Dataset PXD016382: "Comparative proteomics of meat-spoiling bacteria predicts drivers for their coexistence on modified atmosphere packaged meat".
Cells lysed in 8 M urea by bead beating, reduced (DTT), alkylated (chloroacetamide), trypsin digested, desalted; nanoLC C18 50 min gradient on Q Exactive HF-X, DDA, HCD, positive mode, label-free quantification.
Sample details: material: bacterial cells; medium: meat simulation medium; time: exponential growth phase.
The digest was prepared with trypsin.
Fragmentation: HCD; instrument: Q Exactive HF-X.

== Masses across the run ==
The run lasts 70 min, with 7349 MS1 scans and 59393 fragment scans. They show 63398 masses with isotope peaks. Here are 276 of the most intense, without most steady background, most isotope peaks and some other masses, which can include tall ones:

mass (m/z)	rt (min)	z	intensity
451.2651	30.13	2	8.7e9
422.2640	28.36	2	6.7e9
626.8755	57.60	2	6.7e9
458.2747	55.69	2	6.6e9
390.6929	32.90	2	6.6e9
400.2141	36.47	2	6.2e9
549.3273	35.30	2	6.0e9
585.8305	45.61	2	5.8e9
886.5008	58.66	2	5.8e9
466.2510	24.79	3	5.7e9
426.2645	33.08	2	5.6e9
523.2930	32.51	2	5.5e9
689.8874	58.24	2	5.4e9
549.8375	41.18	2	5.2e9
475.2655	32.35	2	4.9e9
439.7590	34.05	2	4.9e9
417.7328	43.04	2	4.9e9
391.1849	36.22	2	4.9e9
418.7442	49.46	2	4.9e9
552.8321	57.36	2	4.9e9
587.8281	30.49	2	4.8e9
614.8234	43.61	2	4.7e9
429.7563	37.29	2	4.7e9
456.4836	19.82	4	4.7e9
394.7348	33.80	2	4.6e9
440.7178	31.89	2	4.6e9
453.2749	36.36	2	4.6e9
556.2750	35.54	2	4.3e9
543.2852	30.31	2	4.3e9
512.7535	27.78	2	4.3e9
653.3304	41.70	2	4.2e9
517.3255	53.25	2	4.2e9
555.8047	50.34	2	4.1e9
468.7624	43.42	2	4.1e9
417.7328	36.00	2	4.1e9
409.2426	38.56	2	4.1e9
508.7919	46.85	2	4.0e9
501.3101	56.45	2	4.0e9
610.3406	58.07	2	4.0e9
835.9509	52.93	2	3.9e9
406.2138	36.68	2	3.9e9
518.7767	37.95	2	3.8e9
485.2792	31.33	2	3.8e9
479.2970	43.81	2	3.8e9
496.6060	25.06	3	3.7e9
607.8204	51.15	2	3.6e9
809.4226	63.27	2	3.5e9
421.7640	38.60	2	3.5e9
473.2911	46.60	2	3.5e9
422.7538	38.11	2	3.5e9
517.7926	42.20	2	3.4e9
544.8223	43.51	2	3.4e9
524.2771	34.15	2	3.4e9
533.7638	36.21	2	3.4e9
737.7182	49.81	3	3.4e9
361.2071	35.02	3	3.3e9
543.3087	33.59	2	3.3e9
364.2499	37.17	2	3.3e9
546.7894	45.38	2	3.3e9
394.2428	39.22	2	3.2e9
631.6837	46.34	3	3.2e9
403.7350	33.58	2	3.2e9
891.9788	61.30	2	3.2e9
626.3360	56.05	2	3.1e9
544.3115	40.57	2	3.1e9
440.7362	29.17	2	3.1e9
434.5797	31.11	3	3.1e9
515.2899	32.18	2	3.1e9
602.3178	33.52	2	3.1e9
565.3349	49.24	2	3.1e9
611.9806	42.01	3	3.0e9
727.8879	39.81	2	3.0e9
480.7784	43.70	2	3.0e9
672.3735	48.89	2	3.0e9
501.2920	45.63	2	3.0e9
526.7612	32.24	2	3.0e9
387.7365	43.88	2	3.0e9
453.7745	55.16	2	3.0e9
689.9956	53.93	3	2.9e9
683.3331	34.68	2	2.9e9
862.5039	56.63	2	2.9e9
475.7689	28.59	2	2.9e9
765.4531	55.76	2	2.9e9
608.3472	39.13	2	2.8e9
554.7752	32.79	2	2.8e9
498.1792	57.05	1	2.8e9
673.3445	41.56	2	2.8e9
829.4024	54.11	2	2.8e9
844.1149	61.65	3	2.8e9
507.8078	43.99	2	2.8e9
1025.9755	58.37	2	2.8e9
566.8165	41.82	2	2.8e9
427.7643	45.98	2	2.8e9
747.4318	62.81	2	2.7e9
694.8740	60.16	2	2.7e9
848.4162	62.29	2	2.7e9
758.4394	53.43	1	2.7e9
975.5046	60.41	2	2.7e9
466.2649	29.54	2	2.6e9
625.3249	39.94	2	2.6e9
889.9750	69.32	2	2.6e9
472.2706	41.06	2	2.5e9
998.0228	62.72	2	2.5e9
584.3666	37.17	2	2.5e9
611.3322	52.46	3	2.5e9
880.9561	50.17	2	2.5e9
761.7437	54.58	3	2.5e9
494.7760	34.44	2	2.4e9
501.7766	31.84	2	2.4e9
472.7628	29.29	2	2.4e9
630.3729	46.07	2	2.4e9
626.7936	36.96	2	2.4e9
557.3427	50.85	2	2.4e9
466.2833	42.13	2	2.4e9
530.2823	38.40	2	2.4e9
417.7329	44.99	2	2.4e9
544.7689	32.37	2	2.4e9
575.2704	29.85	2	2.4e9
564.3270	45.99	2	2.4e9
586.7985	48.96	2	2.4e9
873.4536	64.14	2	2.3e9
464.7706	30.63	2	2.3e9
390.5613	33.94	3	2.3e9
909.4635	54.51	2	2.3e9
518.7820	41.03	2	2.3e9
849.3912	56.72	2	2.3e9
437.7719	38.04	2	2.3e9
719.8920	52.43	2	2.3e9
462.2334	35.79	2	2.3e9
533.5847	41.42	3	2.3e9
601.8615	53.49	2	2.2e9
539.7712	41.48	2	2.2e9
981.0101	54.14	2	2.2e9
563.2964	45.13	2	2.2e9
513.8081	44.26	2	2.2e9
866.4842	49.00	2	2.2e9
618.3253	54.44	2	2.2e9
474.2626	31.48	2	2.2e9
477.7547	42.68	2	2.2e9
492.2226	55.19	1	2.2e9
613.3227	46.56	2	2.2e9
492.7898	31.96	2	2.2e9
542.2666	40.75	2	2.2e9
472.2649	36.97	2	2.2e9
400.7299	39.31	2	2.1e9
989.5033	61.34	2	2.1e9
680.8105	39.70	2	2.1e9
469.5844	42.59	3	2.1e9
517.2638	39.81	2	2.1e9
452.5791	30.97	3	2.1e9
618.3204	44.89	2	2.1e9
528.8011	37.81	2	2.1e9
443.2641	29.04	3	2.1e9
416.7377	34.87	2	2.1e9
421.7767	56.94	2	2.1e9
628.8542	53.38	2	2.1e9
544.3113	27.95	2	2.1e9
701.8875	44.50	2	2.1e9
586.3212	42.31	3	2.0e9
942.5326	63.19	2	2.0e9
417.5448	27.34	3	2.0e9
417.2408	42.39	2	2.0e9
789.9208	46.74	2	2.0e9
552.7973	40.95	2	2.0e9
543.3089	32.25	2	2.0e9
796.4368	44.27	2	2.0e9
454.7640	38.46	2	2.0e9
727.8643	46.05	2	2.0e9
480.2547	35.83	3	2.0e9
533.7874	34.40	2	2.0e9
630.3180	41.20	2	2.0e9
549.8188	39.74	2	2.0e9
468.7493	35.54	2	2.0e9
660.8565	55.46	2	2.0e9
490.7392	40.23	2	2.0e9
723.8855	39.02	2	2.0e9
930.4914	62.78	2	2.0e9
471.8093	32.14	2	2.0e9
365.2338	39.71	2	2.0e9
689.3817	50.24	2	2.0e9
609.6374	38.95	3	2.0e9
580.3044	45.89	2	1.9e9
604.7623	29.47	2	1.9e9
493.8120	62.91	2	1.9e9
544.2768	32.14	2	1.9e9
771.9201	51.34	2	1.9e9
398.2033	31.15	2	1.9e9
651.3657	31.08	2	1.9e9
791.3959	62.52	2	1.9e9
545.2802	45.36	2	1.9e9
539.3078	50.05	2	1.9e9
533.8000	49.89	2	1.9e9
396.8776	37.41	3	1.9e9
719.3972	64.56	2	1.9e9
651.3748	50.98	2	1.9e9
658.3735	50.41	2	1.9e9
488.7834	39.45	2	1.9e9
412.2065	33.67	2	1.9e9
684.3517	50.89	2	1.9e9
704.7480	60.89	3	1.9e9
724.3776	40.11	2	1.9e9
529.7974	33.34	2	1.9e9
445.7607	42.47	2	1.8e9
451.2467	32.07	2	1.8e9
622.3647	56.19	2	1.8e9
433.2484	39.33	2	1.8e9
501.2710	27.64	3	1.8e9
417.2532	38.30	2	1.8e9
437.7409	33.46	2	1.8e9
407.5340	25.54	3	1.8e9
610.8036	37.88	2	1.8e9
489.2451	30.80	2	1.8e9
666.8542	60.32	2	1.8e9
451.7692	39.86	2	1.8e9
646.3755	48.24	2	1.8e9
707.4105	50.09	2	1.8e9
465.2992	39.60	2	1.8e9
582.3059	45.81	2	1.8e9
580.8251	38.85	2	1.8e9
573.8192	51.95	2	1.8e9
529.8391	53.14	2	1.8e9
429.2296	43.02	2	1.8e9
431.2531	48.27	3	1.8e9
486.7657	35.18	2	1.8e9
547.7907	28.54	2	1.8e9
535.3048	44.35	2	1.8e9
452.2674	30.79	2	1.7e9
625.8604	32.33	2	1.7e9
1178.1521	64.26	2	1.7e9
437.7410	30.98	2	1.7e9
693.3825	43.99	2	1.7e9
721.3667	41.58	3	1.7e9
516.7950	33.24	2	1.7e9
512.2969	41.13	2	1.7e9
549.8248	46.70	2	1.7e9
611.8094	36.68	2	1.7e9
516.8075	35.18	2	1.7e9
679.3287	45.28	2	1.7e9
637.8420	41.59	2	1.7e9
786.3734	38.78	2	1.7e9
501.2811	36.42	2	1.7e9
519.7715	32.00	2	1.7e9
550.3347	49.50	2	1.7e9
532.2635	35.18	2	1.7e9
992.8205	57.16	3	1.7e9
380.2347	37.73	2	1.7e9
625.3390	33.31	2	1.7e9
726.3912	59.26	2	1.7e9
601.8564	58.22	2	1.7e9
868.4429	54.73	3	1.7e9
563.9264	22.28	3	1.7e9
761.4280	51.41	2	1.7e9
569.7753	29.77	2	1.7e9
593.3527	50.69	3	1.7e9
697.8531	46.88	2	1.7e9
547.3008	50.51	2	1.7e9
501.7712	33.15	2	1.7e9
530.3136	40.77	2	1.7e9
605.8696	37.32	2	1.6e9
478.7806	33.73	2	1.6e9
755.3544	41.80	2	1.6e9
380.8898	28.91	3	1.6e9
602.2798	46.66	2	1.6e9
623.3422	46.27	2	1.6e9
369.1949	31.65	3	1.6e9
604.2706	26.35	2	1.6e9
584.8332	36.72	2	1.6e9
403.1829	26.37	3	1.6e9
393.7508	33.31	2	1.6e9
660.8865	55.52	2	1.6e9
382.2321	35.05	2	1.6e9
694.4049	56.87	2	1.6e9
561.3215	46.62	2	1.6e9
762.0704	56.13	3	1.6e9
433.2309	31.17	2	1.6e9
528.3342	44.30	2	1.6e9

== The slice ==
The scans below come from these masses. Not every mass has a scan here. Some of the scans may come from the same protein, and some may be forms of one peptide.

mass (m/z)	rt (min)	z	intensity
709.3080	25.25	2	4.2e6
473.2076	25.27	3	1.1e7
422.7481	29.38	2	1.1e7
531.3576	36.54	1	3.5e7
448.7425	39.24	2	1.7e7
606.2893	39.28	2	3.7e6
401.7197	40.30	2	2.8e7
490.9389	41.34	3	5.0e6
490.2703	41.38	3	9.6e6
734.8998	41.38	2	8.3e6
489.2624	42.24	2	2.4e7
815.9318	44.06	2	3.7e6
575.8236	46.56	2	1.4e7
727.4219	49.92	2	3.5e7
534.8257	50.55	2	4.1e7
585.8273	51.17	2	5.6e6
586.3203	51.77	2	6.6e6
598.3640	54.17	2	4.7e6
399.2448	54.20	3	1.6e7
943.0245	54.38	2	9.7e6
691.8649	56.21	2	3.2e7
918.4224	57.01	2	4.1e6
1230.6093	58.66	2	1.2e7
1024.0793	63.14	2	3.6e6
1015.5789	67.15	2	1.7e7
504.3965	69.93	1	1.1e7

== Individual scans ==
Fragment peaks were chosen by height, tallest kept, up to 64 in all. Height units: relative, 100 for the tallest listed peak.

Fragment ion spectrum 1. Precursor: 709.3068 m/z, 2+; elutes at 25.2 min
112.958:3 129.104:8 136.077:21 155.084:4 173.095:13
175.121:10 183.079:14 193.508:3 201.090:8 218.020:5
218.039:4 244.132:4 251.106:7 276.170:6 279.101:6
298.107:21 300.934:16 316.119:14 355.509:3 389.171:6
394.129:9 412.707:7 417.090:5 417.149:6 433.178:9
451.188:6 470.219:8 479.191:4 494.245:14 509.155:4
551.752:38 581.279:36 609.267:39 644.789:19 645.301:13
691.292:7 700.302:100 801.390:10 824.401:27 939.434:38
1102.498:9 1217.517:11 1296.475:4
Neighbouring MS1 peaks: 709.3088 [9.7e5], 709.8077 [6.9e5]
Fragment ions: 700.302 precursor-H2O++ | 609.267 y_10++ | 939.434 y_8 | 551.752 y_9++ | 581.279 y_5 | 824.401 y_7 | 298.107 b_3-H2O | 136.077 imm(Y) | 644.789 y_11++ | 316.119 b_3 | 494.245 y_4 | 183.079 b_2-H2O | 173.095 a_2 | 1217.517 y_10 | 175.121 y_1 | 394.129 internal DYD | 1102.498 y_9 | 470.219 y_8++ | 201.090 b_2 | 251.106 internal DY-CO | 412.707 y_7++ | 279.101 internal DY | 276.170 y_2 | 509.155 internal DYDD | 244.132 internal DK
Candidate sequences:
* EADYDDKSSMTR 0.99
Source protein: Oxidoreductase (C122C_1060, A0ABP2B7Q4)

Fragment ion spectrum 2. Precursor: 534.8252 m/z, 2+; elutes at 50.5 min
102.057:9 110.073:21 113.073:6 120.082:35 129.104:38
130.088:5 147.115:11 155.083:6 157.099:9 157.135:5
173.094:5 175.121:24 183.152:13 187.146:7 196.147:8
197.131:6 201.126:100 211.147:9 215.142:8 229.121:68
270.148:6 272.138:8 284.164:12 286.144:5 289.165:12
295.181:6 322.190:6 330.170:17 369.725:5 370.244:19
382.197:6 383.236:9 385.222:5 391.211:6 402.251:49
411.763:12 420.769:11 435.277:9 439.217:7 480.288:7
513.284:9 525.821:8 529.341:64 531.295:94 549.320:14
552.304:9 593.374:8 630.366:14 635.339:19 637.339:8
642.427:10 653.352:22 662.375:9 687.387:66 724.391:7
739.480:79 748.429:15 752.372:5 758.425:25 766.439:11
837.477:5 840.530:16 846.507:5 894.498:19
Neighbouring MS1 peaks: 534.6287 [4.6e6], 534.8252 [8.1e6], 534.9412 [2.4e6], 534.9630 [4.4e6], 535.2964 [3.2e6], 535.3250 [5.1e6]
Fragment ions: 201.126 a_2 | 739.480 y_7 | 229.121 b_2 | 529.341 y_5 | 129.104 y_1-H2O | 370.244 y_7++ | 330.170 b_3 | 840.530 y_8 | 411.763 y_8-H2O++ | 147.115 y_1 | 420.769 y_8++ | 642.427 y_6 | 383.236 internal LPTA | 593.374 internal PLPTAL | 525.821 precursor-H2O++ | 480.288 internal PLPTA | 270.148 internal PTA | 130.088 y_1-NH3
Candidate sequences:
* DLTPLPTALK 0.99
Source protein: Oxidoreductase (C122C_1060, A0ABP2B7Q4)

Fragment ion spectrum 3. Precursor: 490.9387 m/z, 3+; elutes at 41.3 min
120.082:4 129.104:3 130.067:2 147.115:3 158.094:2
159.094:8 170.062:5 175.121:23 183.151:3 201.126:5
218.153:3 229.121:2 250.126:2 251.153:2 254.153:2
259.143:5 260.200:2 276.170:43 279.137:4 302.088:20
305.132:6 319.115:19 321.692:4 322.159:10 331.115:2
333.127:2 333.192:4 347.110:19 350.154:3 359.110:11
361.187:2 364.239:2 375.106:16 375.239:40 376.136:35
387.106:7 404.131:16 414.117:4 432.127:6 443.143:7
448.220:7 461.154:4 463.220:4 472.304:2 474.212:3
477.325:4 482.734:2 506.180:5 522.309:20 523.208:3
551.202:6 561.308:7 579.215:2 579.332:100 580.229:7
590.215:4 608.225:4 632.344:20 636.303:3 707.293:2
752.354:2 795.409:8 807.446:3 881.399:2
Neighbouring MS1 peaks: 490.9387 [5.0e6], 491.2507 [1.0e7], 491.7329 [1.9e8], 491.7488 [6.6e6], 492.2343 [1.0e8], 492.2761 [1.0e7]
Fragment ions: 276.170 y_2 | 175.121 y_1 | 448.220 y_4 | 259.143 y_2-NH3 | 477.325 b_4 | 333.192 y_3 | 636.303 y_6 | 364.239 b_3 | 251.153 b_2 | 158.094 y_1-NH3
Candidate sequences:
* HLIIIDGASTDGTR at M+2 0.99
Source protein: Glycosyltransferase family 2 protein (C122C_0349, A0A9Q3XUX3)

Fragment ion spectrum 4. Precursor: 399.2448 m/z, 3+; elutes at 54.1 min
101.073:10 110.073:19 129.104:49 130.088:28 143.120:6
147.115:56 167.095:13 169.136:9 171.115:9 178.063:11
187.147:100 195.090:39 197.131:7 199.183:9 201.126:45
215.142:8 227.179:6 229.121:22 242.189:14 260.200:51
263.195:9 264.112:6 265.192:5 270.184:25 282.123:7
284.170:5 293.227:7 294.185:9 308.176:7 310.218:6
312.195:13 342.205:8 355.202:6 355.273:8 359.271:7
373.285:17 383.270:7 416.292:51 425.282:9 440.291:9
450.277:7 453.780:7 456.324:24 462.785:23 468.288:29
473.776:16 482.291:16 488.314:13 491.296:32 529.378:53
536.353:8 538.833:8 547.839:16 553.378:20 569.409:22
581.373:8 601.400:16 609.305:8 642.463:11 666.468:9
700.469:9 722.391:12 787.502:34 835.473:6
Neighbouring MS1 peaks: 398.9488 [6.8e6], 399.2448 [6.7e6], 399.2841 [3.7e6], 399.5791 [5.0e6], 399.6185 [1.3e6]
Fragment ions: 187.147 y_3++ | 147.115 y_1 | 260.200 y_2 | 129.104 y_1-H2O | 201.126 internal LD-CO | 195.090 internal GH | 787.502 y_7 | 491.296 y_9++ | 130.088 y_1-NH3 | 462.785 y_8++ | 229.121 internal LD | 110.073 imm(H) | 373.285 y_3 | 547.839 y_10++ | 482.291 y_9-H2O++ | 601.400 y_5 | 488.314 y_4 | 167.095 internal GH-CO | 199.183 internal LL-CO | 700.469 y_6 | 171.115 internal LG | 355.273 y_3-H2O | 215.142 b_2 | 538.833 y_10-H2O++ | 342.205 internal LDL | 453.780 y_8-H2O++ | 308.176 internal LGH | 282.123 internal GHS | 197.131 b_2-H2O | 143.120 internal LG-CO | 264.112 internal GHS-H2O | 227.179 internal LL
Candidate sequences:
* TLGHSVLDLLK 0.99
Source protein: Glycosyltransferase family 2 protein (C122C_0349, A0A9Q3XUX3)
Another precursor seems to contribute: IKPTLILGVLK/3 at m/z 398.95, with 242.189 b_2 | 359.271 y_3 | 416.292 y_4 | 440.291 b_4 | 529.378 y_5 | 553.378 b_5 | 642.463 y_6 | 666.468 b_6

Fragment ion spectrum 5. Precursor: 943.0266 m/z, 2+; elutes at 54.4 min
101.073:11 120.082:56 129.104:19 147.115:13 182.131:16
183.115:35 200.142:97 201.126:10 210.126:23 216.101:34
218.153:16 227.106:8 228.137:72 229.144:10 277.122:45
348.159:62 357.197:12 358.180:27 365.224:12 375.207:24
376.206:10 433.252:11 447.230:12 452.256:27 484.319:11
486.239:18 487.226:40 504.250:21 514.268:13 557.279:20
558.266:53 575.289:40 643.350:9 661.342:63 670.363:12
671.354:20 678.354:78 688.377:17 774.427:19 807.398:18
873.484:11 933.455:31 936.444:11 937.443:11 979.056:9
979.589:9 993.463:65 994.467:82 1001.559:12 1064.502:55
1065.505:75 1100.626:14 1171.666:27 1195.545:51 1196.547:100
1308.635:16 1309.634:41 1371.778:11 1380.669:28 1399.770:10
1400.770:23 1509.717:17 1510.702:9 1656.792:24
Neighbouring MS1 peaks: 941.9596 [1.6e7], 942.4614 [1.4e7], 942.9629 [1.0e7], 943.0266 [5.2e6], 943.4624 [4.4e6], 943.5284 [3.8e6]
Fragment ions: 661.342 y_6 | 216.101 b_2 | 1171.666 y_11 | 129.104 y_1-H2O | 774.427 y_7 | 1100.626 y_10 | 147.115 y_1 | 514.268 b_5 | 1001.559 y_9 | 1371.778 y_13 | 101.073 imm(Q)
Candidate sequences:
* SQINASIAVQVLPMTANK 0.90
Source protein: Thiamine-binding protein domain-containing protein (C122C_1187, A0ABP2B0D6)
Another precursor seems to contribute: QVFEAIMAGEEPESFAK/2 at m/z 941.96, with 218.153 y_2 | 228.137 b_2 | 365.224 y_3 | 375.207 b_3 | 452.256 y_4 | 504.250 b_4 | 575.289 b_5 | 678.354 y_6 | 688.377 b_6 | 807.398 y_7 | 936.444 y_8 | 993.463 y_9 | 1064.502 y_10 | 1195.545 y_11 | 1308.635 y_12

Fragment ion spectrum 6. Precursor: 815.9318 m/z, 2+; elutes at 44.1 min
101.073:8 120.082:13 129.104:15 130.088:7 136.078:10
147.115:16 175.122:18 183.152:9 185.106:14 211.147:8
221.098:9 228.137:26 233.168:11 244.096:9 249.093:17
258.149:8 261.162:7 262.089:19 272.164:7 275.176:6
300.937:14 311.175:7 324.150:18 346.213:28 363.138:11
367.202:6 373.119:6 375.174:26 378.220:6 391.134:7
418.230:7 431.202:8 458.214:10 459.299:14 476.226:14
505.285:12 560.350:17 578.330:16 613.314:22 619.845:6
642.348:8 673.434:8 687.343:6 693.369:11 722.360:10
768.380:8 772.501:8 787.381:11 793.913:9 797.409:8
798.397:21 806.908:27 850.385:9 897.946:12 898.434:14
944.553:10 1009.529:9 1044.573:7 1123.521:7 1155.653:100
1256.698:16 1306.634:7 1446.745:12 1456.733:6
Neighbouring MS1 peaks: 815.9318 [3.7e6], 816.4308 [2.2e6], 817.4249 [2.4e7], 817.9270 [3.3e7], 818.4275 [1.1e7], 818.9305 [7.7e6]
Fragment ions: 1155.653 y_11 | 346.213 y_3 | 228.137 b_2 | 375.174 b_3 | 262.089 internal NM[Oxidation] | 249.093 internal M[Oxidation]T | 560.350 y_5 | 1256.698 y_12 | 147.115 y_1 | 578.330 y_11++ | 129.104 y_1-H2O | 476.226 b_4 | 459.299 y_4 | 693.369 y_13-H2O++ | 363.138 internal NM[Oxidation]T | 458.214 b_4-H2O | 944.553 y_9 | 221.098 internal M[Oxidation]T-CO | 673.434 y_6 | 258.149 y_2-NH3 | 101.073 imm(Q) | 772.501 y_7 | 130.088 y_1-NH3 | 311.175 b_3-CH4SO | 619.845 y_12-H2O++ | 275.176 y_2
Candidate sequences:
* INM[Oxidation]TPNGDVLTIAQK 0.90
Source protein: Thiamine-binding protein domain-containing protein (C122C_1187, A0ABP2B0D6)

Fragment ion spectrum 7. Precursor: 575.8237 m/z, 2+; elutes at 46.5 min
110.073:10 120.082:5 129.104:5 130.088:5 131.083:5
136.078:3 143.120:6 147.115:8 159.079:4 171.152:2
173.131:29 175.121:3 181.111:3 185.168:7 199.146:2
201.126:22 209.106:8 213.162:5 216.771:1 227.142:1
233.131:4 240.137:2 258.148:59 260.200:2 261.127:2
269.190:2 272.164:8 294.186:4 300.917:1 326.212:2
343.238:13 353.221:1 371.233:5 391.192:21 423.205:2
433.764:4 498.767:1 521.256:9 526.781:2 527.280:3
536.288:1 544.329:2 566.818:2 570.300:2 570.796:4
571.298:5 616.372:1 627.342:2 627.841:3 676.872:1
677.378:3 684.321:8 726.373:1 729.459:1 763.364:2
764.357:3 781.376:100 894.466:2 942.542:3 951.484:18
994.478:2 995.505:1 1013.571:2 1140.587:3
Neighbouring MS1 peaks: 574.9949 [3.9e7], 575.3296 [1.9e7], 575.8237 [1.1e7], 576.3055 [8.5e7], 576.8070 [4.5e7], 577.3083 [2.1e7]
Fragment ions: 110.073 imm(H) | 147.115 y_1 | 209.106 b_2 | 129.104 y_1-H2O | 120.082 imm(F) | 130.088 y_1-NH3 | 294.186 y_2 | 181.111 a_2 | 942.542 y_8 | 1013.571 y_9 | 566.818 precursor-H2O++ | 726.373 b_7-H2O
Candidate sequences:
* HATFVSTIFK 0.90
Source protein: Glycosyltransferase family 2 protein (C122C_0349, A0A9Q3XUX3)

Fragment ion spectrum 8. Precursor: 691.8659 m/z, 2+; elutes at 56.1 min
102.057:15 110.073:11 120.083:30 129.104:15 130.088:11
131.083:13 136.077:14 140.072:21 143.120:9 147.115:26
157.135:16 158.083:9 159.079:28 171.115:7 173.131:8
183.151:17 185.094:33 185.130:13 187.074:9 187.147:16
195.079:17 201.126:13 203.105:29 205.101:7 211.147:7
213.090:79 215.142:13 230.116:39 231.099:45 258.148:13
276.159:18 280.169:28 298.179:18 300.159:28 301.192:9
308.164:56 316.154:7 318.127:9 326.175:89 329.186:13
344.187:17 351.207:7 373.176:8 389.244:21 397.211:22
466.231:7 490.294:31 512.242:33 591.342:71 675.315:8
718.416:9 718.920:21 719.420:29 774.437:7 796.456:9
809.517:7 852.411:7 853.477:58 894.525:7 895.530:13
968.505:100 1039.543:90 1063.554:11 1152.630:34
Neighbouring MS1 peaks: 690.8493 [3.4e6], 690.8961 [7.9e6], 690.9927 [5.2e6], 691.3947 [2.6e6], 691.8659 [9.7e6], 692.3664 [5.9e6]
Fragment ions: 968.505 y_8 | 1039.543 y_9 | 326.175 b_3-H2O | 213.090 b_2-H2O | 591.342 y_5 | 853.477 y_7 | 231.099 b_2 | 1152.630 y_10 | 512.242 b_5-H2O | 490.294 y_4 | 203.105 a_2 | 300.159 internal LAD | 159.079 internal AD-CO | 147.115 y_1 | 397.211 b_4-H2O | 389.244 y_3 | 276.159 y_2 | 344.187 b_3 | 157.135 internal LA-CO | 187.147 internal TL-CO | 129.104 y_1-H2O | 102.057 a_1 | 136.077 imm(Y) | 185.130 internal LA | 215.142 internal TL | 258.148 y_2-H2O | 201.126 internal VT | 130.088 y_1-NH3 | 187.074 internal AD | 173.131 internal VT-CO
Candidate sequences:
* ETLADYVTTLEK 0.99
Source protein: Oxidoreductase (C122C_1060, A0ABP2B7Q4)

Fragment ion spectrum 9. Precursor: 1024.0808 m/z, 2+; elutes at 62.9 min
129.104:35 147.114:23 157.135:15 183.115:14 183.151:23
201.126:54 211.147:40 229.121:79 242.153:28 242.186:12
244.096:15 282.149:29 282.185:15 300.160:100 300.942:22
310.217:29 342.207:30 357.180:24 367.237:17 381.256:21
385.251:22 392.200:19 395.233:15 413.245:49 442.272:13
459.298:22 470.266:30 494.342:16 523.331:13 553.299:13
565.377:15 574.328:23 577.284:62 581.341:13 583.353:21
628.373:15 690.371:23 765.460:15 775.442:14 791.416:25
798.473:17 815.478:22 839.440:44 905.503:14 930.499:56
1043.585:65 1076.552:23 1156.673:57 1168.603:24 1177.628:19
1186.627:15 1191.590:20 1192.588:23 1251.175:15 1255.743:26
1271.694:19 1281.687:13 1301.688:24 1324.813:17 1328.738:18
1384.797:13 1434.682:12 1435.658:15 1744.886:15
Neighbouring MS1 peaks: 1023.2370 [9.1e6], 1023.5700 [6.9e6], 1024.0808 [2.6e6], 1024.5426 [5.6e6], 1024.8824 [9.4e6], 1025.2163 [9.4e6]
Fragment ions: 839.440 y_7 | 129.104 y_1-H2O | 1168.603 y_10 | 147.114 y_1 | 494.342 b_5 | 565.377 b_6 | 282.185 b_3 | 157.135 a_2 | 765.460 b_8 | 775.442 y_7-CH4SO | 1281.687 y_11
Candidate sequences:
* ALPLVAAEITDIPVM[Oxidation]VYSK at M+1 0.75
Source protein: Thiamine-binding protein domain-containing protein (C122C_1187, A0ABP2B0D6), if the peptide is right

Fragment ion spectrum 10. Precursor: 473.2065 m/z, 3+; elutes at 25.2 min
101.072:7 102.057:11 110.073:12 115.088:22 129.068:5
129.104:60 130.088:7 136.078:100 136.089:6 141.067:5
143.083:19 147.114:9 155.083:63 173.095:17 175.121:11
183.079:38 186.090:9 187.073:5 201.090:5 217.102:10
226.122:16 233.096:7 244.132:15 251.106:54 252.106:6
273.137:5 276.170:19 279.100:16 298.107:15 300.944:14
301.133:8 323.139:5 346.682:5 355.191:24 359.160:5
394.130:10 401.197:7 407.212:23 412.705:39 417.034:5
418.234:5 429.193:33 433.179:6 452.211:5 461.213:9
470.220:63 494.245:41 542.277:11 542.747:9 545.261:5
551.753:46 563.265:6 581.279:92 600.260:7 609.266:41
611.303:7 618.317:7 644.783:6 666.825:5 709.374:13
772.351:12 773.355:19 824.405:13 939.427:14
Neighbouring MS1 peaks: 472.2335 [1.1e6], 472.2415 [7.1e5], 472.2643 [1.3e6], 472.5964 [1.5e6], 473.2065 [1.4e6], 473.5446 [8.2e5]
Same neutral mass as scan 1, at another charge and at about the same time. Recurring here: that scan's y_5, y_7, y_7++, y_8, y_8++, y_9++, y_10++ and y_11++.
Fragment ions: 136.078 imm(Y) | 581.279 y_5 | 470.220 y_8++ | 251.106 internal DY-CO | 551.753 y_9++ | 609.266 y_10++ | 494.245 y_4 | 412.705 y_7++ | 183.079 b_2-H2O | 355.191 y_6++ | 407.212 y_3 | 276.170 y_2 | 173.095 a_2 | 279.100 internal DY | 244.132 internal DK | 298.107 b_3-H2O | 939.427 y_8 | 709.374 y_6 | 824.405 y_7 | 102.057 a_1 | 175.121 y_1 | 394.130 internal DYD | 542.747 y_9-H2O++ | 461.213 y_8-H2O++ | 600.260 y_10-H2O++ | 563.265 y_5-H2O | 644.783 y_11++ | 346.682 y_6-NH3++ | 187.073 internal AD | 359.160 internal DDK | 201.090 b_2
Candidate sequences:
* EADYDDKSSMTR 0.99
Source protein: Oxidoreductase (C122C_1060, A0ABP2B7Q4)

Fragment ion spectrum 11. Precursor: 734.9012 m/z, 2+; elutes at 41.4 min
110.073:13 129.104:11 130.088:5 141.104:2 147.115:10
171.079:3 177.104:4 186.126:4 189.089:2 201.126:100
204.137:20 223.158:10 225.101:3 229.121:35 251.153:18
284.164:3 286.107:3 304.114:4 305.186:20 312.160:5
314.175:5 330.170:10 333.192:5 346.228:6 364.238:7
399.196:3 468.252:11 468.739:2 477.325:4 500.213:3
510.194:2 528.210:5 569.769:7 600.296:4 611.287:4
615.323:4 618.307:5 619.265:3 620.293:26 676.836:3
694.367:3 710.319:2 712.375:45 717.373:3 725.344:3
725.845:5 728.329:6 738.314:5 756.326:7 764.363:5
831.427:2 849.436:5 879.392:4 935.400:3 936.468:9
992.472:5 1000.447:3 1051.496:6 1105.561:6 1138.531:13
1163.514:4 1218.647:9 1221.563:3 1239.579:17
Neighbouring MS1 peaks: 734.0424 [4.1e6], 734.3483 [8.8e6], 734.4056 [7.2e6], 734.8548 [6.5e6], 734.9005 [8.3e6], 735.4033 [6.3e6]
Fragment ions: 251.153 b_2 | 110.073 imm(H) | 223.158 a_2 | 1218.647 y_12 | 364.238 b_3 | 1105.561 y_11 | 346.228 b_3-H2O | 992.472 y_10 | 764.363 y_8 | 333.192 y_3 | 879.392 y_9 | 477.325 b_4
Candidate sequences:
* HLIIIDGASTDGTR 0.90
Source protein: Glycosyltransferase family 2 protein (C122C_0349, A0A9Q3XUX3)

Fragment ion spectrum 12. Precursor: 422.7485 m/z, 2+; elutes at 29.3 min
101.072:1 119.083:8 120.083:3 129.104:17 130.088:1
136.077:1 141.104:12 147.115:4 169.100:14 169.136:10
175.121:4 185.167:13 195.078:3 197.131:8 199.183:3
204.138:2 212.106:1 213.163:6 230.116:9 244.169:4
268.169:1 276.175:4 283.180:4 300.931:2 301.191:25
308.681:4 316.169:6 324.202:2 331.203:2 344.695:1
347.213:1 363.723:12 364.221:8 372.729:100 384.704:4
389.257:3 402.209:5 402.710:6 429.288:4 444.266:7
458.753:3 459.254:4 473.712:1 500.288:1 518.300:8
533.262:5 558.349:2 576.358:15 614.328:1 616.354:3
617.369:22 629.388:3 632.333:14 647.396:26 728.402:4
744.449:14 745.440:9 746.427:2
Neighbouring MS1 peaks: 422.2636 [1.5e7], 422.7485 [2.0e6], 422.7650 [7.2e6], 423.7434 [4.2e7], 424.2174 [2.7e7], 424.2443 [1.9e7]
Fragment ions: 129.104 y_1-H2O | 632.333 y_6 | 185.167 a_2 | 213.163 b_2 | 533.262 y_5 | 244.169 y_2 | 147.115 y_1 | 331.203 y_3 | 130.088 y_1-NH3 | 614.328 y_6-H2O
Candidate sequences:
* VLVSDSPK 0.90
Source protein: Oxidoreductase (C122C_1060, A0ABP2B7Q4)
Another precursor seems to contribute: VPAFKPGK/2 at m/z 422.26, with 197.131 b_2 | 204.138 y_2 | 268.169 b_3 | 301.191 y_3 | 429.288 y_4 | 576.358 y_5 | 647.396 y_6 | 744.449 y_7

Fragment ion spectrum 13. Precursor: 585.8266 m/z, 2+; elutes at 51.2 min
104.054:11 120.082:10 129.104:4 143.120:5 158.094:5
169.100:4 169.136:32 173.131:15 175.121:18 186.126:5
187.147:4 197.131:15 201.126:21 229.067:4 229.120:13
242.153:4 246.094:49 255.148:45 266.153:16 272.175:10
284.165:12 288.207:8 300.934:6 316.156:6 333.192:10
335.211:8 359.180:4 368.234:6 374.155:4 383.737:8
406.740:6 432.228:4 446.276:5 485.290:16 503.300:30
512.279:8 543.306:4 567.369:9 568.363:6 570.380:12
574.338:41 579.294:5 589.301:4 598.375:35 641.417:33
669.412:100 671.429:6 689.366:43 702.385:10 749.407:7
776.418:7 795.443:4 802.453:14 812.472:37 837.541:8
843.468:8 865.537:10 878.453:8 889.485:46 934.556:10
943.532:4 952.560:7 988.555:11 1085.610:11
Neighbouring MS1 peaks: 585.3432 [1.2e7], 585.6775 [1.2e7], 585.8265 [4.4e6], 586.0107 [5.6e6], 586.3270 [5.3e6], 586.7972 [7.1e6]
Fragment ions: 246.094 b_2 | 812.472 y_8 | 104.054 imm(M) | 406.740 y_8++ | 795.443 y_8-NH3 | 432.228 y_4 | 129.104 y_1-H2O | 229.067 b_2-NH3 | 359.180 b_3
Candidate sequences:
* MNIPGLLNGNK 0.90
Source protein: Glycosyltransferase family 2 protein (C122C_0349, A0A9Q3XUX3)
Another precursor seems to contribute: RASLGLAPVSLDAGLSAR/3 at m/z 585.34, with 175.121 y_1 | 333.192 y_3 | 446.276 y_4 | 485.290 b_5 | 503.300 y_5 | 574.338 y_6 | 598.375 b_6 | 669.412 b_7 | 689.366 y_7 | 802.453 y_8 | 865.537 b_9 | 889.485 y_9 | 988.555 y_10 | 1085.610 y_11

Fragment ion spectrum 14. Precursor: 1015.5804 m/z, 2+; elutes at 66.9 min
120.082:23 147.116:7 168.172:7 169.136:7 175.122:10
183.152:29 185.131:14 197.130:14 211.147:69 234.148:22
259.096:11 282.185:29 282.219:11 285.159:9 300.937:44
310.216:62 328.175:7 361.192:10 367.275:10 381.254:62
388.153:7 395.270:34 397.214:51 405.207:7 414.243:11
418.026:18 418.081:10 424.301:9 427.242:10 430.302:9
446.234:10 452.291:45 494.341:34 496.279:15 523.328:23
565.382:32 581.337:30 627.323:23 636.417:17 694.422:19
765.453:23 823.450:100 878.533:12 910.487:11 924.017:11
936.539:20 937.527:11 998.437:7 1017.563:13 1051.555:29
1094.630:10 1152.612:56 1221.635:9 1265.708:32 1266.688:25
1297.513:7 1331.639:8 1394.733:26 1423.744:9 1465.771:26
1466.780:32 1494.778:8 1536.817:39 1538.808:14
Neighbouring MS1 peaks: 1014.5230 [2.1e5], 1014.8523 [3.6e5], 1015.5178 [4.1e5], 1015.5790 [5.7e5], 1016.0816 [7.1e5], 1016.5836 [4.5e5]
Fragment ions: 823.450 y_7 | 211.147 internal LP | 310.216 internal PLV | 381.254 internal PLVA | 1152.612 y_10 | 397.214 y_3 | 452.291 internal PLVAA | 1536.817 y_14 | 494.341 b_5 | 395.270 b_4 | 1466.780 y_13 iso1 | 1265.708 y_11 | 565.382 b_6 | 581.337 internal PLVAAE | 183.152 internal LP-CO | 282.185 b_3 | 1051.555 y_9 | 1394.733 y_12 | 1465.771 y_13 | 765.453 b_8 | 627.323 y_5 | 234.148 y_2 | 936.539 y_8 | 636.417 b_7 | 496.279 y_4 | 197.130 internal PV | 185.131 b_2 | 878.533 b_9 | 367.275 a_4 | 427.242 internal PVMV | 1094.630 b_11 | 328.175 internal PVM | 169.136 internal PV-CO | 147.116 y_1
Candidate sequences:
* ALPLVAAEITDIPVMVYSK 0.99
Source protein: Thiamine-binding protein domain-containing protein (C122C_1187, A0ABP2B0D6)

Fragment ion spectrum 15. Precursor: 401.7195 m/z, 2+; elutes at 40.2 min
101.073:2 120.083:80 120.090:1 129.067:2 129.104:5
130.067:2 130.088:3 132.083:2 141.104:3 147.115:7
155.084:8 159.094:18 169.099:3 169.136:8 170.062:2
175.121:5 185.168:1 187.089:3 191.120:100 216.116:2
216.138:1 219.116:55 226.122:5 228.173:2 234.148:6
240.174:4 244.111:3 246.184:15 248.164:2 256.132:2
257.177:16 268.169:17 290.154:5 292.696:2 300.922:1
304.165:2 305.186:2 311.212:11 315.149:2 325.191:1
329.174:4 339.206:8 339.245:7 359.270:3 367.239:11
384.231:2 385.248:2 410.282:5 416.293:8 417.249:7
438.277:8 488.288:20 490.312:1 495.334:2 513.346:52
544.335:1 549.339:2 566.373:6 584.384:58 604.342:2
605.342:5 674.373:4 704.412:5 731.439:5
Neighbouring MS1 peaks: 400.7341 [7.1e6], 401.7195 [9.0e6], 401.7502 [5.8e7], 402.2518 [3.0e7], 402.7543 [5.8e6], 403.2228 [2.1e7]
Fragment ions: 488.288 y_4 | 159.094 imm(W) | 417.249 y_3 | 175.121 y_1 | 329.174 y_5-NH3++ | 674.373 y_5 | 129.067 b_2 | 101.073 a_2 | 304.165 y_2 | 315.149 b_3
Candidate sequences:
* AGWALER 0.90
Source protein: Oxidoreductase (C122C_1060, A0ABP2B7Q4)

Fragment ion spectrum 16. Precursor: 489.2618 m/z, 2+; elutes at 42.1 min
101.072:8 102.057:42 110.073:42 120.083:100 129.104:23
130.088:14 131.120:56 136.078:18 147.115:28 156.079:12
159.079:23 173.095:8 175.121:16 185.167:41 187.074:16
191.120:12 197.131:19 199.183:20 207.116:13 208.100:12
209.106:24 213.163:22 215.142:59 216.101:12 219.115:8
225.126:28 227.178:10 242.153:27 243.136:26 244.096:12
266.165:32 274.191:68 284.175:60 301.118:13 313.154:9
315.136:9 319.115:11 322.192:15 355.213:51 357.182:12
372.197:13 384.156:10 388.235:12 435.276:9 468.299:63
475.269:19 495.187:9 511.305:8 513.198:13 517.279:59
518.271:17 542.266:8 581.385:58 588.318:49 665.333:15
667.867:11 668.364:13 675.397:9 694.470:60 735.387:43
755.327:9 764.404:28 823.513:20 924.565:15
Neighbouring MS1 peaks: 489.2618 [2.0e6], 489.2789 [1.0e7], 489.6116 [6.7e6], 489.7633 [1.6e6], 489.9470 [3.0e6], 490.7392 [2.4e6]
Fragment ions: 120.083 imm(F) | 274.191 y_2 | 215.142 a_2 | 517.279 y_5 | 588.318 y_6 | 735.387 y_7 | 102.057 a_1 | 225.126 b_2-H2O | 243.136 b_2 | 518.271 b_5 | 175.121 y_1 | 372.197 b_3-H2O | 244.096 internal GAD | 315.136 internal AGAD
Candidate sequences:
* ELFAGADVR 0.99
Source protein: Oxidoreductase (C122C_1060, A0ABP2B7Q4)
Another precursor seems to contribute: LQDANTELLLAHK/3 at m/z 489.28, with 147.115 y_1 | 242.153 b_2 | 284.175 y_2 | 355.213 y_3 | 357.182 b_3 | 468.299 y_4 | 542.266 b_5 | 581.385 y_5 | 694.470 y_6 | 823.513 y_7 | 924.565 y_8

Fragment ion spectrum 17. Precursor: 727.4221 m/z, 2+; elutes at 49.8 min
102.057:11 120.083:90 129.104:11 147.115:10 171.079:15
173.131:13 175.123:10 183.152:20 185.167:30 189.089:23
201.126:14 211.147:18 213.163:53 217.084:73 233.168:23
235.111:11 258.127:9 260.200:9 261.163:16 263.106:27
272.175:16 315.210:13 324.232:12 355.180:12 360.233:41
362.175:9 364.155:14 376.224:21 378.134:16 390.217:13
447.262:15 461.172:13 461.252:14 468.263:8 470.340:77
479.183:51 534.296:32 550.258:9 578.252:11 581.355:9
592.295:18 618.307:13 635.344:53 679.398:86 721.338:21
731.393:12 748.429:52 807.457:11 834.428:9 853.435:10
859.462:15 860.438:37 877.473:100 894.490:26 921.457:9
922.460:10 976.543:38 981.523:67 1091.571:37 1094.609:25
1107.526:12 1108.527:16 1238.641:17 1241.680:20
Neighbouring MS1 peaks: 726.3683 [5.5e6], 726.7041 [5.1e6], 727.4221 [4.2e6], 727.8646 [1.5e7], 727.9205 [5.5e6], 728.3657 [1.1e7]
Fragment ions: 120.083 imm(F) | 679.398 y_7 | 981.523 y_10 | 213.163 b_2 | 360.233 b_3 | 185.167 a_2 | 894.490 y_9 | 1094.609 y_11 | 1241.680 y_12 | 272.175 y_2 | 807.457 y_8 | 175.123 y_1
Candidate sequences:
* VLFISSQPGGPVPR 0.99
Source protein: Oxidoreductase (C122C_1060, A0ABP2B7Q4)
Another precursor seems to contribute: TDFDVELTSAGTAK/2 at m/z 727.86, with 147.115 y_1 | 217.084 b_2 | 364.155 b_3 | 376.224 y_4 | 447.262 y_5 | 479.183 b_4 | 534.296 y_6 | 578.252 b_5 | 635.344 y_7 | 748.429 y_8 | 877.473 y_9 | 976.543 y_10 | 1091.571 y_11 | 1238.641 y_12

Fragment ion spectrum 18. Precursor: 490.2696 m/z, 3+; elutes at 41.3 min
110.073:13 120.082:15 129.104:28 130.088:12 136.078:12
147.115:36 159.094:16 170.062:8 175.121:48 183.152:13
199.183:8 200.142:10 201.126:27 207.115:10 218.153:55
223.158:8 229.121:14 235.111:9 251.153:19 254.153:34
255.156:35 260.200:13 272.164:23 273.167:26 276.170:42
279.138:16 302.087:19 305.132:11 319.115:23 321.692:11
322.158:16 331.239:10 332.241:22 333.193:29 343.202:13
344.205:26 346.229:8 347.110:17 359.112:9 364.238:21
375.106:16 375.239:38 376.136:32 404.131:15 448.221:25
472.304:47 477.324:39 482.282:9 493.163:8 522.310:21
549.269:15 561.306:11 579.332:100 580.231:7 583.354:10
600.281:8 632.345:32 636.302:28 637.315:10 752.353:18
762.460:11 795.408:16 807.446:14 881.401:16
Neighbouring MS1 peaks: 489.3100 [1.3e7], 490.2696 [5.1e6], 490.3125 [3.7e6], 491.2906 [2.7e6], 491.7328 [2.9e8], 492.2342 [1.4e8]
Same neutral mass as scan 11, in a different charge state and at about the same time. The peaks in common include that scan's b_2, b_3, b_4 and y_3.
Fragment ions: 175.121 y_1 | 276.170 y_2 | 477.324 b_4 | 333.193 y_3 | 636.302 y_6 | 448.221 y_4 | 364.238 b_3 | 251.153 b_2 | 549.269 y_5 | 110.073 imm(H) | 762.460 b_7 | 346.229 b_3-H2O | 223.158 a_2
Candidate sequences:
* HLIIIDGASTDGTR 0.99
Source protein: Glycosyltransferase family 2 protein (C122C_0349, A0A9Q3XUX3)

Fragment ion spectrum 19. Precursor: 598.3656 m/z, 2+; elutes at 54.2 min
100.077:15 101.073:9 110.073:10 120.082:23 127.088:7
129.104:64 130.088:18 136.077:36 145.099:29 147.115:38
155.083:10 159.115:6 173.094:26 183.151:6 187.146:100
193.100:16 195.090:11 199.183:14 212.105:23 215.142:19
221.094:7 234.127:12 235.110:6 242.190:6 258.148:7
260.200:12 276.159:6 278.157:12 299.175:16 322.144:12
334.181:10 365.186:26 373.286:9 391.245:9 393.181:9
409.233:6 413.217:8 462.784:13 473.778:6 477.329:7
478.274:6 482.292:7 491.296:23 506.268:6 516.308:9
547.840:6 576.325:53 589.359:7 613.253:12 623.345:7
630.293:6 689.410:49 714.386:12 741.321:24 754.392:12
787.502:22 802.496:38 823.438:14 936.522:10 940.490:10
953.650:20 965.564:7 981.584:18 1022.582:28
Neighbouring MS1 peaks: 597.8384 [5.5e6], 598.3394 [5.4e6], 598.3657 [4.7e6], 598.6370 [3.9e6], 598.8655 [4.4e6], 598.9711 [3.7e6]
Same neutral mass as scan 4, in a different charge state and at about the same time. Shared peaks include scan 4's b_2, y_1, y_2, y_3, y_7, y_8++, y_9++ and y_10++.
Fragment ions: 187.146 a_2 | 129.104 y_1-H2O | 147.115 y_1 | 491.296 y_9++ | 787.502 y_7 | 215.142 b_2 | 981.584 y_9 | 130.088 y_1-NH3 | 823.438 b_8 | 462.784 y_8++ | 260.200 y_2 | 936.522 b_9 | 110.073 imm(H) | 373.286 y_3 | 516.308 b_10-H2O++ | 482.292 y_9-H2O++ | 589.359 precursor-H2O++ | 547.840 y_10++ | 242.190 y_2-H2O
Candidate sequences:
* TLGHSVLDLLK 0.99
Source protein: Glycosyltransferase family 2 protein (C122C_0349, A0A9Q3XUX3)
Another precursor seems to contribute: ATGYLIGQLMK/2 at m/z 597.84, with 173.094 b_2 | 278.157 y_2 | 391.245 y_3 | 393.181 b_4 | 506.268 b_5 | 576.325 y_5 | 689.410 y_6 | 802.496 y_7 | 965.564 y_8 | 1022.582 y_9

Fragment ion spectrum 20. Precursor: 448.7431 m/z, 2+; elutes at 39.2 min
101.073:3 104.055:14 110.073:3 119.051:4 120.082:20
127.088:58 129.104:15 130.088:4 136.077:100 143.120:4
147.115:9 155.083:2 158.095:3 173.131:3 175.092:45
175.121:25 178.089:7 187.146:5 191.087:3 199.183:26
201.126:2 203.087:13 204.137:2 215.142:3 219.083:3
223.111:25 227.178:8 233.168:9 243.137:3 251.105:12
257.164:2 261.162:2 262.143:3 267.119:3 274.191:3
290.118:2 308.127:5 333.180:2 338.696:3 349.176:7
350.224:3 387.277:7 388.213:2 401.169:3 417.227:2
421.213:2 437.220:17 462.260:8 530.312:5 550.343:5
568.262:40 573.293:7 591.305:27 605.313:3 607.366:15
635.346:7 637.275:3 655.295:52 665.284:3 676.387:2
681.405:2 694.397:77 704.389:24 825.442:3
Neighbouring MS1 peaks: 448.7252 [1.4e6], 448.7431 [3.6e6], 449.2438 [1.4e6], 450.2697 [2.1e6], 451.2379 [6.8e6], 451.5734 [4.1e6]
Fragment ions: 136.077 imm(Y) | 694.397 y_6 | 175.092 a_2 | 175.121 y_1 | 607.366 y_5 | 104.055 imm(M) | 203.087 b_2 | 387.277 y_3 | 550.343 y_4 | 308.127 internal SGY | 274.191 y_2 | 825.442 y_7 | 338.696 y_6-H2O++ | 158.095 y_1-NH3 | 191.087 internal MS-CO | 219.083 internal MS | 421.213 internal SGYL | 257.164 y_2-NH3 | 676.387 y_6-H2O | 290.118 b_3
Candidate sequences:
* AMSGYLVR 0.99
Source protein: Glycosyltransferase family 2 protein (C122C_0349, A0A9Q3XUX3)

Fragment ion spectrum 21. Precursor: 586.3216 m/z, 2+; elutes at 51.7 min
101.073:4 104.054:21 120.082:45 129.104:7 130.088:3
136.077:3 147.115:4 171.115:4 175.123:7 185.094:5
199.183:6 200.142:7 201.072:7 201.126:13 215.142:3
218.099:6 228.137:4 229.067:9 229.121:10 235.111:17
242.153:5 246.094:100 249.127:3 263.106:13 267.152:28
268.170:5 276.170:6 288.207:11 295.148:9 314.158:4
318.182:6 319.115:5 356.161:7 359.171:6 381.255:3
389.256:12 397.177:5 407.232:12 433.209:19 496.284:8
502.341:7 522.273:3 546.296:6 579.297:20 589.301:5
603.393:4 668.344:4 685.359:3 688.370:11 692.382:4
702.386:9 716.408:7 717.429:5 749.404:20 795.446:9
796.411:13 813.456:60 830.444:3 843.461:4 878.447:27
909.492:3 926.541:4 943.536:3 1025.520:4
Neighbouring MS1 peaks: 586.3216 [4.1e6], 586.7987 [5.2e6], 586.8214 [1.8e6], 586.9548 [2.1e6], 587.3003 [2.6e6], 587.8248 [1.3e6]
Compared with scan 13, this peptide measures about 0.99 Da heavier. Recurring here: that scan's b_2. Shifted by that mass, divided by the ion's charge: scan 13's y_4 to 433.209, y_8 to 813.456, y_8++ to 407.232.
Fragment ions: 246.094 b_2 | 813.456 y_8 | 104.054 imm(M) | 433.209 y_4 | 407.232 y_8++ | 229.067 b_2-NH3 | 496.284 internal PGLLN[Deamidated] | 716.408 y_7 | 129.104 y_1-H2O | 318.182 y_3 | 546.296 y_5 | 218.099 a_2 | 268.170 internal IPG | 1025.520 b_10 | 147.115 y_1 | 926.541 y_9 | 130.088 y_1-NH3 | 381.255 internal IPGL
Candidate sequences:
* MNIPGLLN[Deamidated]GNK 0.98
Source protein: Glycosyltransferase family 2 protein (C122C_0349, A0A9Q3XUX3)

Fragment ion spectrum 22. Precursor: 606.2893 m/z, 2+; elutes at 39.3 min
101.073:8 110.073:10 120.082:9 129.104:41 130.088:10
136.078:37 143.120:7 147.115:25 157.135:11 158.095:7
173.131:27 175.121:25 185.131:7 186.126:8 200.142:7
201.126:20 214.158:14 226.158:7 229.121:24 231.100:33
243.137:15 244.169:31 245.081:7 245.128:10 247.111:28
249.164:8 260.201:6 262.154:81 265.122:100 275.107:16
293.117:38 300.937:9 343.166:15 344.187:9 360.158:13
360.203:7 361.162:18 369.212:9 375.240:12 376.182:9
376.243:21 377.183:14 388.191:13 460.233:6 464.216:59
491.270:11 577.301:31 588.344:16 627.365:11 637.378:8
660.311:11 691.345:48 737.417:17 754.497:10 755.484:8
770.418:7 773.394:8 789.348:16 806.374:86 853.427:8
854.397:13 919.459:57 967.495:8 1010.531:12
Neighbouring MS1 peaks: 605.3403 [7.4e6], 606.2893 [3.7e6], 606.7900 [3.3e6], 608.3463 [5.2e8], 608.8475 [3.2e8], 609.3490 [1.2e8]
Fragment ions: 265.122 a_2 | 806.374 y_7 | 262.154 y_2 | 464.216 y_4 | 919.459 y_8 | 691.345 y_6 | 293.117 b_2 | 136.078 imm(Y) | 577.301 y_5 | 173.131 internal LS-CO | 175.121 y_1 | 229.121 internal LD | 201.126 internal LS | 789.348 y_7-NH3 | 275.107 b_2-H2O | 343.166 internal LDN | 377.183 y_3 | 360.158 y_3-NH3 | 388.191 b_3-H2O | 245.128 y_2-NH3 | 158.095 y_1-NH3 | 460.233 y_8++
Candidate sequences:
* EYLDNLSDSR 0.99
Source protein: Glycosyltransferase family 2 protein (C122C_0349, A0A9Q3XUX3)

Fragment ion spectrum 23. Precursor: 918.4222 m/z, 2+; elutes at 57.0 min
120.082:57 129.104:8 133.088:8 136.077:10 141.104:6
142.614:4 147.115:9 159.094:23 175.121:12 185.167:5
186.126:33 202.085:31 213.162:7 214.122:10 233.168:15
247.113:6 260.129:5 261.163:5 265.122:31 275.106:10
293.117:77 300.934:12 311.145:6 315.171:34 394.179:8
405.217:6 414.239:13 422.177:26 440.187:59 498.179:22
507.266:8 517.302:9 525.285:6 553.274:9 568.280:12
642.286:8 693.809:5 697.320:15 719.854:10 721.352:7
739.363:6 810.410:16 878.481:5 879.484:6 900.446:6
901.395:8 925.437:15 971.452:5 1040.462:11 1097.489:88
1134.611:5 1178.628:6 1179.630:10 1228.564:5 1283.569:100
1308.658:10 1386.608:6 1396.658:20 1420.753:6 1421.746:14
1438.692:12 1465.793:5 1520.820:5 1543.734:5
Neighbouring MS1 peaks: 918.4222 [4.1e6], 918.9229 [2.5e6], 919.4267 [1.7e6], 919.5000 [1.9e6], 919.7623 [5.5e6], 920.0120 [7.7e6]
Fragment ions: 1283.569 y_10 | 1097.489 y_9 | 293.117 b_2 | 440.187 b_3 | 120.082 imm(F) | 265.122 a_2 | 422.177 b_3-H2O | 159.094 imm(W) | 1396.658 y_11 | 810.410 y_6 | 925.437 y_7 | 233.168 internal FI-CO | 697.320 y_5 | 568.280 y_4 | 175.121 y_1 | 1040.462 y_8 | 275.106 b_2-H2O | 136.077 imm(Y) | 553.274 b_4 | 642.286 y_10++ | 405.217 y_3 | 311.145 internal YF | 261.163 internal FI | 1543.734 y_12
Candidate sequences:
* EYFIWGDDIEYTER 0.99
Source protein: Glycosyltransferase family 2 protein (C122C_0349, A0A9Q3XUX3)

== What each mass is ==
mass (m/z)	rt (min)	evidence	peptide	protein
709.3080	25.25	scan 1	EADYDDKSSMTR	Oxidoreductase (A0ABP2B7Q4)
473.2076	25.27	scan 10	EADYDDKSSMTR	Oxidoreductase (A0ABP2B7Q4)
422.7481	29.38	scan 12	VLVSDSPK	Oxidoreductase (A0ABP2B7Q4)
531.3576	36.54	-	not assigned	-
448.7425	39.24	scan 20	AMSGYLVR	Glycosyltransferase family 2 protein (A0A9Q3XUX3)
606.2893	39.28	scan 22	EYLDNLSDSR	Glycosyltransferase family 2 protein (A0A9Q3XUX3)
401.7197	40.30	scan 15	AGWALER	Oxidoreductase (A0ABP2B7Q4)
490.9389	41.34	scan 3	HLIIIDGASTDGTR at M+2	Glycosyltransferase family 2 protein (A0A9Q3XUX3)
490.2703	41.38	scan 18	HLIIIDGASTDGTR	Glycosyltransferase family 2 protein (A0A9Q3XUX3)
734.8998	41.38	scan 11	HLIIIDGASTDGTR	Glycosyltransferase family 2 protein (A0A9Q3XUX3)
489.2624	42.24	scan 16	ELFAGADVR	Oxidoreductase (A0ABP2B7Q4)
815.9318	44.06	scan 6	INM[Oxidation]TPNGDVLTIAQK	Thiamine-binding protein domain-containing protein (A0ABP2B0D6)
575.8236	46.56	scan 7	HATFVSTIFK	Glycosyltransferase family 2 protein (A0A9Q3XUX3)
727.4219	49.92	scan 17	VLFISSQPGGPVPR	Oxidoreductase (A0ABP2B7Q4)
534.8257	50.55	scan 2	DLTPLPTALK	Oxidoreductase (A0ABP2B7Q4)
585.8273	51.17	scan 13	MNIPGLLNGNK	Glycosyltransferase family 2 protein (A0A9Q3XUX3)
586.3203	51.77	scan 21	MNIPGLLN[Deamidated]GNK	Glycosyltransferase family 2 protein (A0A9Q3XUX3)
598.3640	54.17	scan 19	TLGHSVLDLLK	Glycosyltransferase family 2 protein (A0A9Q3XUX3)
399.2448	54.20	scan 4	TLGHSVLDLLK	Glycosyltransferase family 2 protein (A0A9Q3XUX3)
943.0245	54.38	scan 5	SQINASIAVQVLPMTANK	Thiamine-binding protein domain-containing protein (A0ABP2B0D6)
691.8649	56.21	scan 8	ETLADYVTTLEK	Oxidoreductase (A0ABP2B7Q4)
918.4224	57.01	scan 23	EYFIWGDDIEYTER	Glycosyltransferase family 2 protein (A0A9Q3XUX3)
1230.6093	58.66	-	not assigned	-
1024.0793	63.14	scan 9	ALPLVAAEITDIPVM[Oxidation]VYSK at M+1 (uncertain)	Thiamine-binding protein domain-containing protein (A0ABP2B0D6), if the peptide is right
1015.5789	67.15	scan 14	ALPLVAAEITDIPVMVYSK	Thiamine-binding protein domain-containing protein (A0ABP2B0D6)
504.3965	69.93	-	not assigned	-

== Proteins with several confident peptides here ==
- Scans 1, 2, 8, 10, 12, 15, 16 and 17: 7 peptides of Oxidoreductase (C122C_1060, A0ABP2B7Q4). These scans cover residues 41-61, 69-82, 167-173, 182-189, 221-232 and 269-278 of its 284 residues.
- Scans 3, 4, 7, 11, 13, 18, 19, 20, 21, 22 and 23: 7 peptides of Glycosyltransferase family 2 protein (C122C_0349, A0A9Q3XUX3). These scans cover residues 36-59, 135-145, 160-169, 182-195, 199-206 and 258-268 of its 302 residues.
- Scans 5, 6 and 14: 3 peptides of Thiamine-binding protein domain-containing protein (C122C_1187, A0ABP2B0D6). These scans cover residues 2-19 and 62-95 of its 102 residues. Scan 9 may belong here too.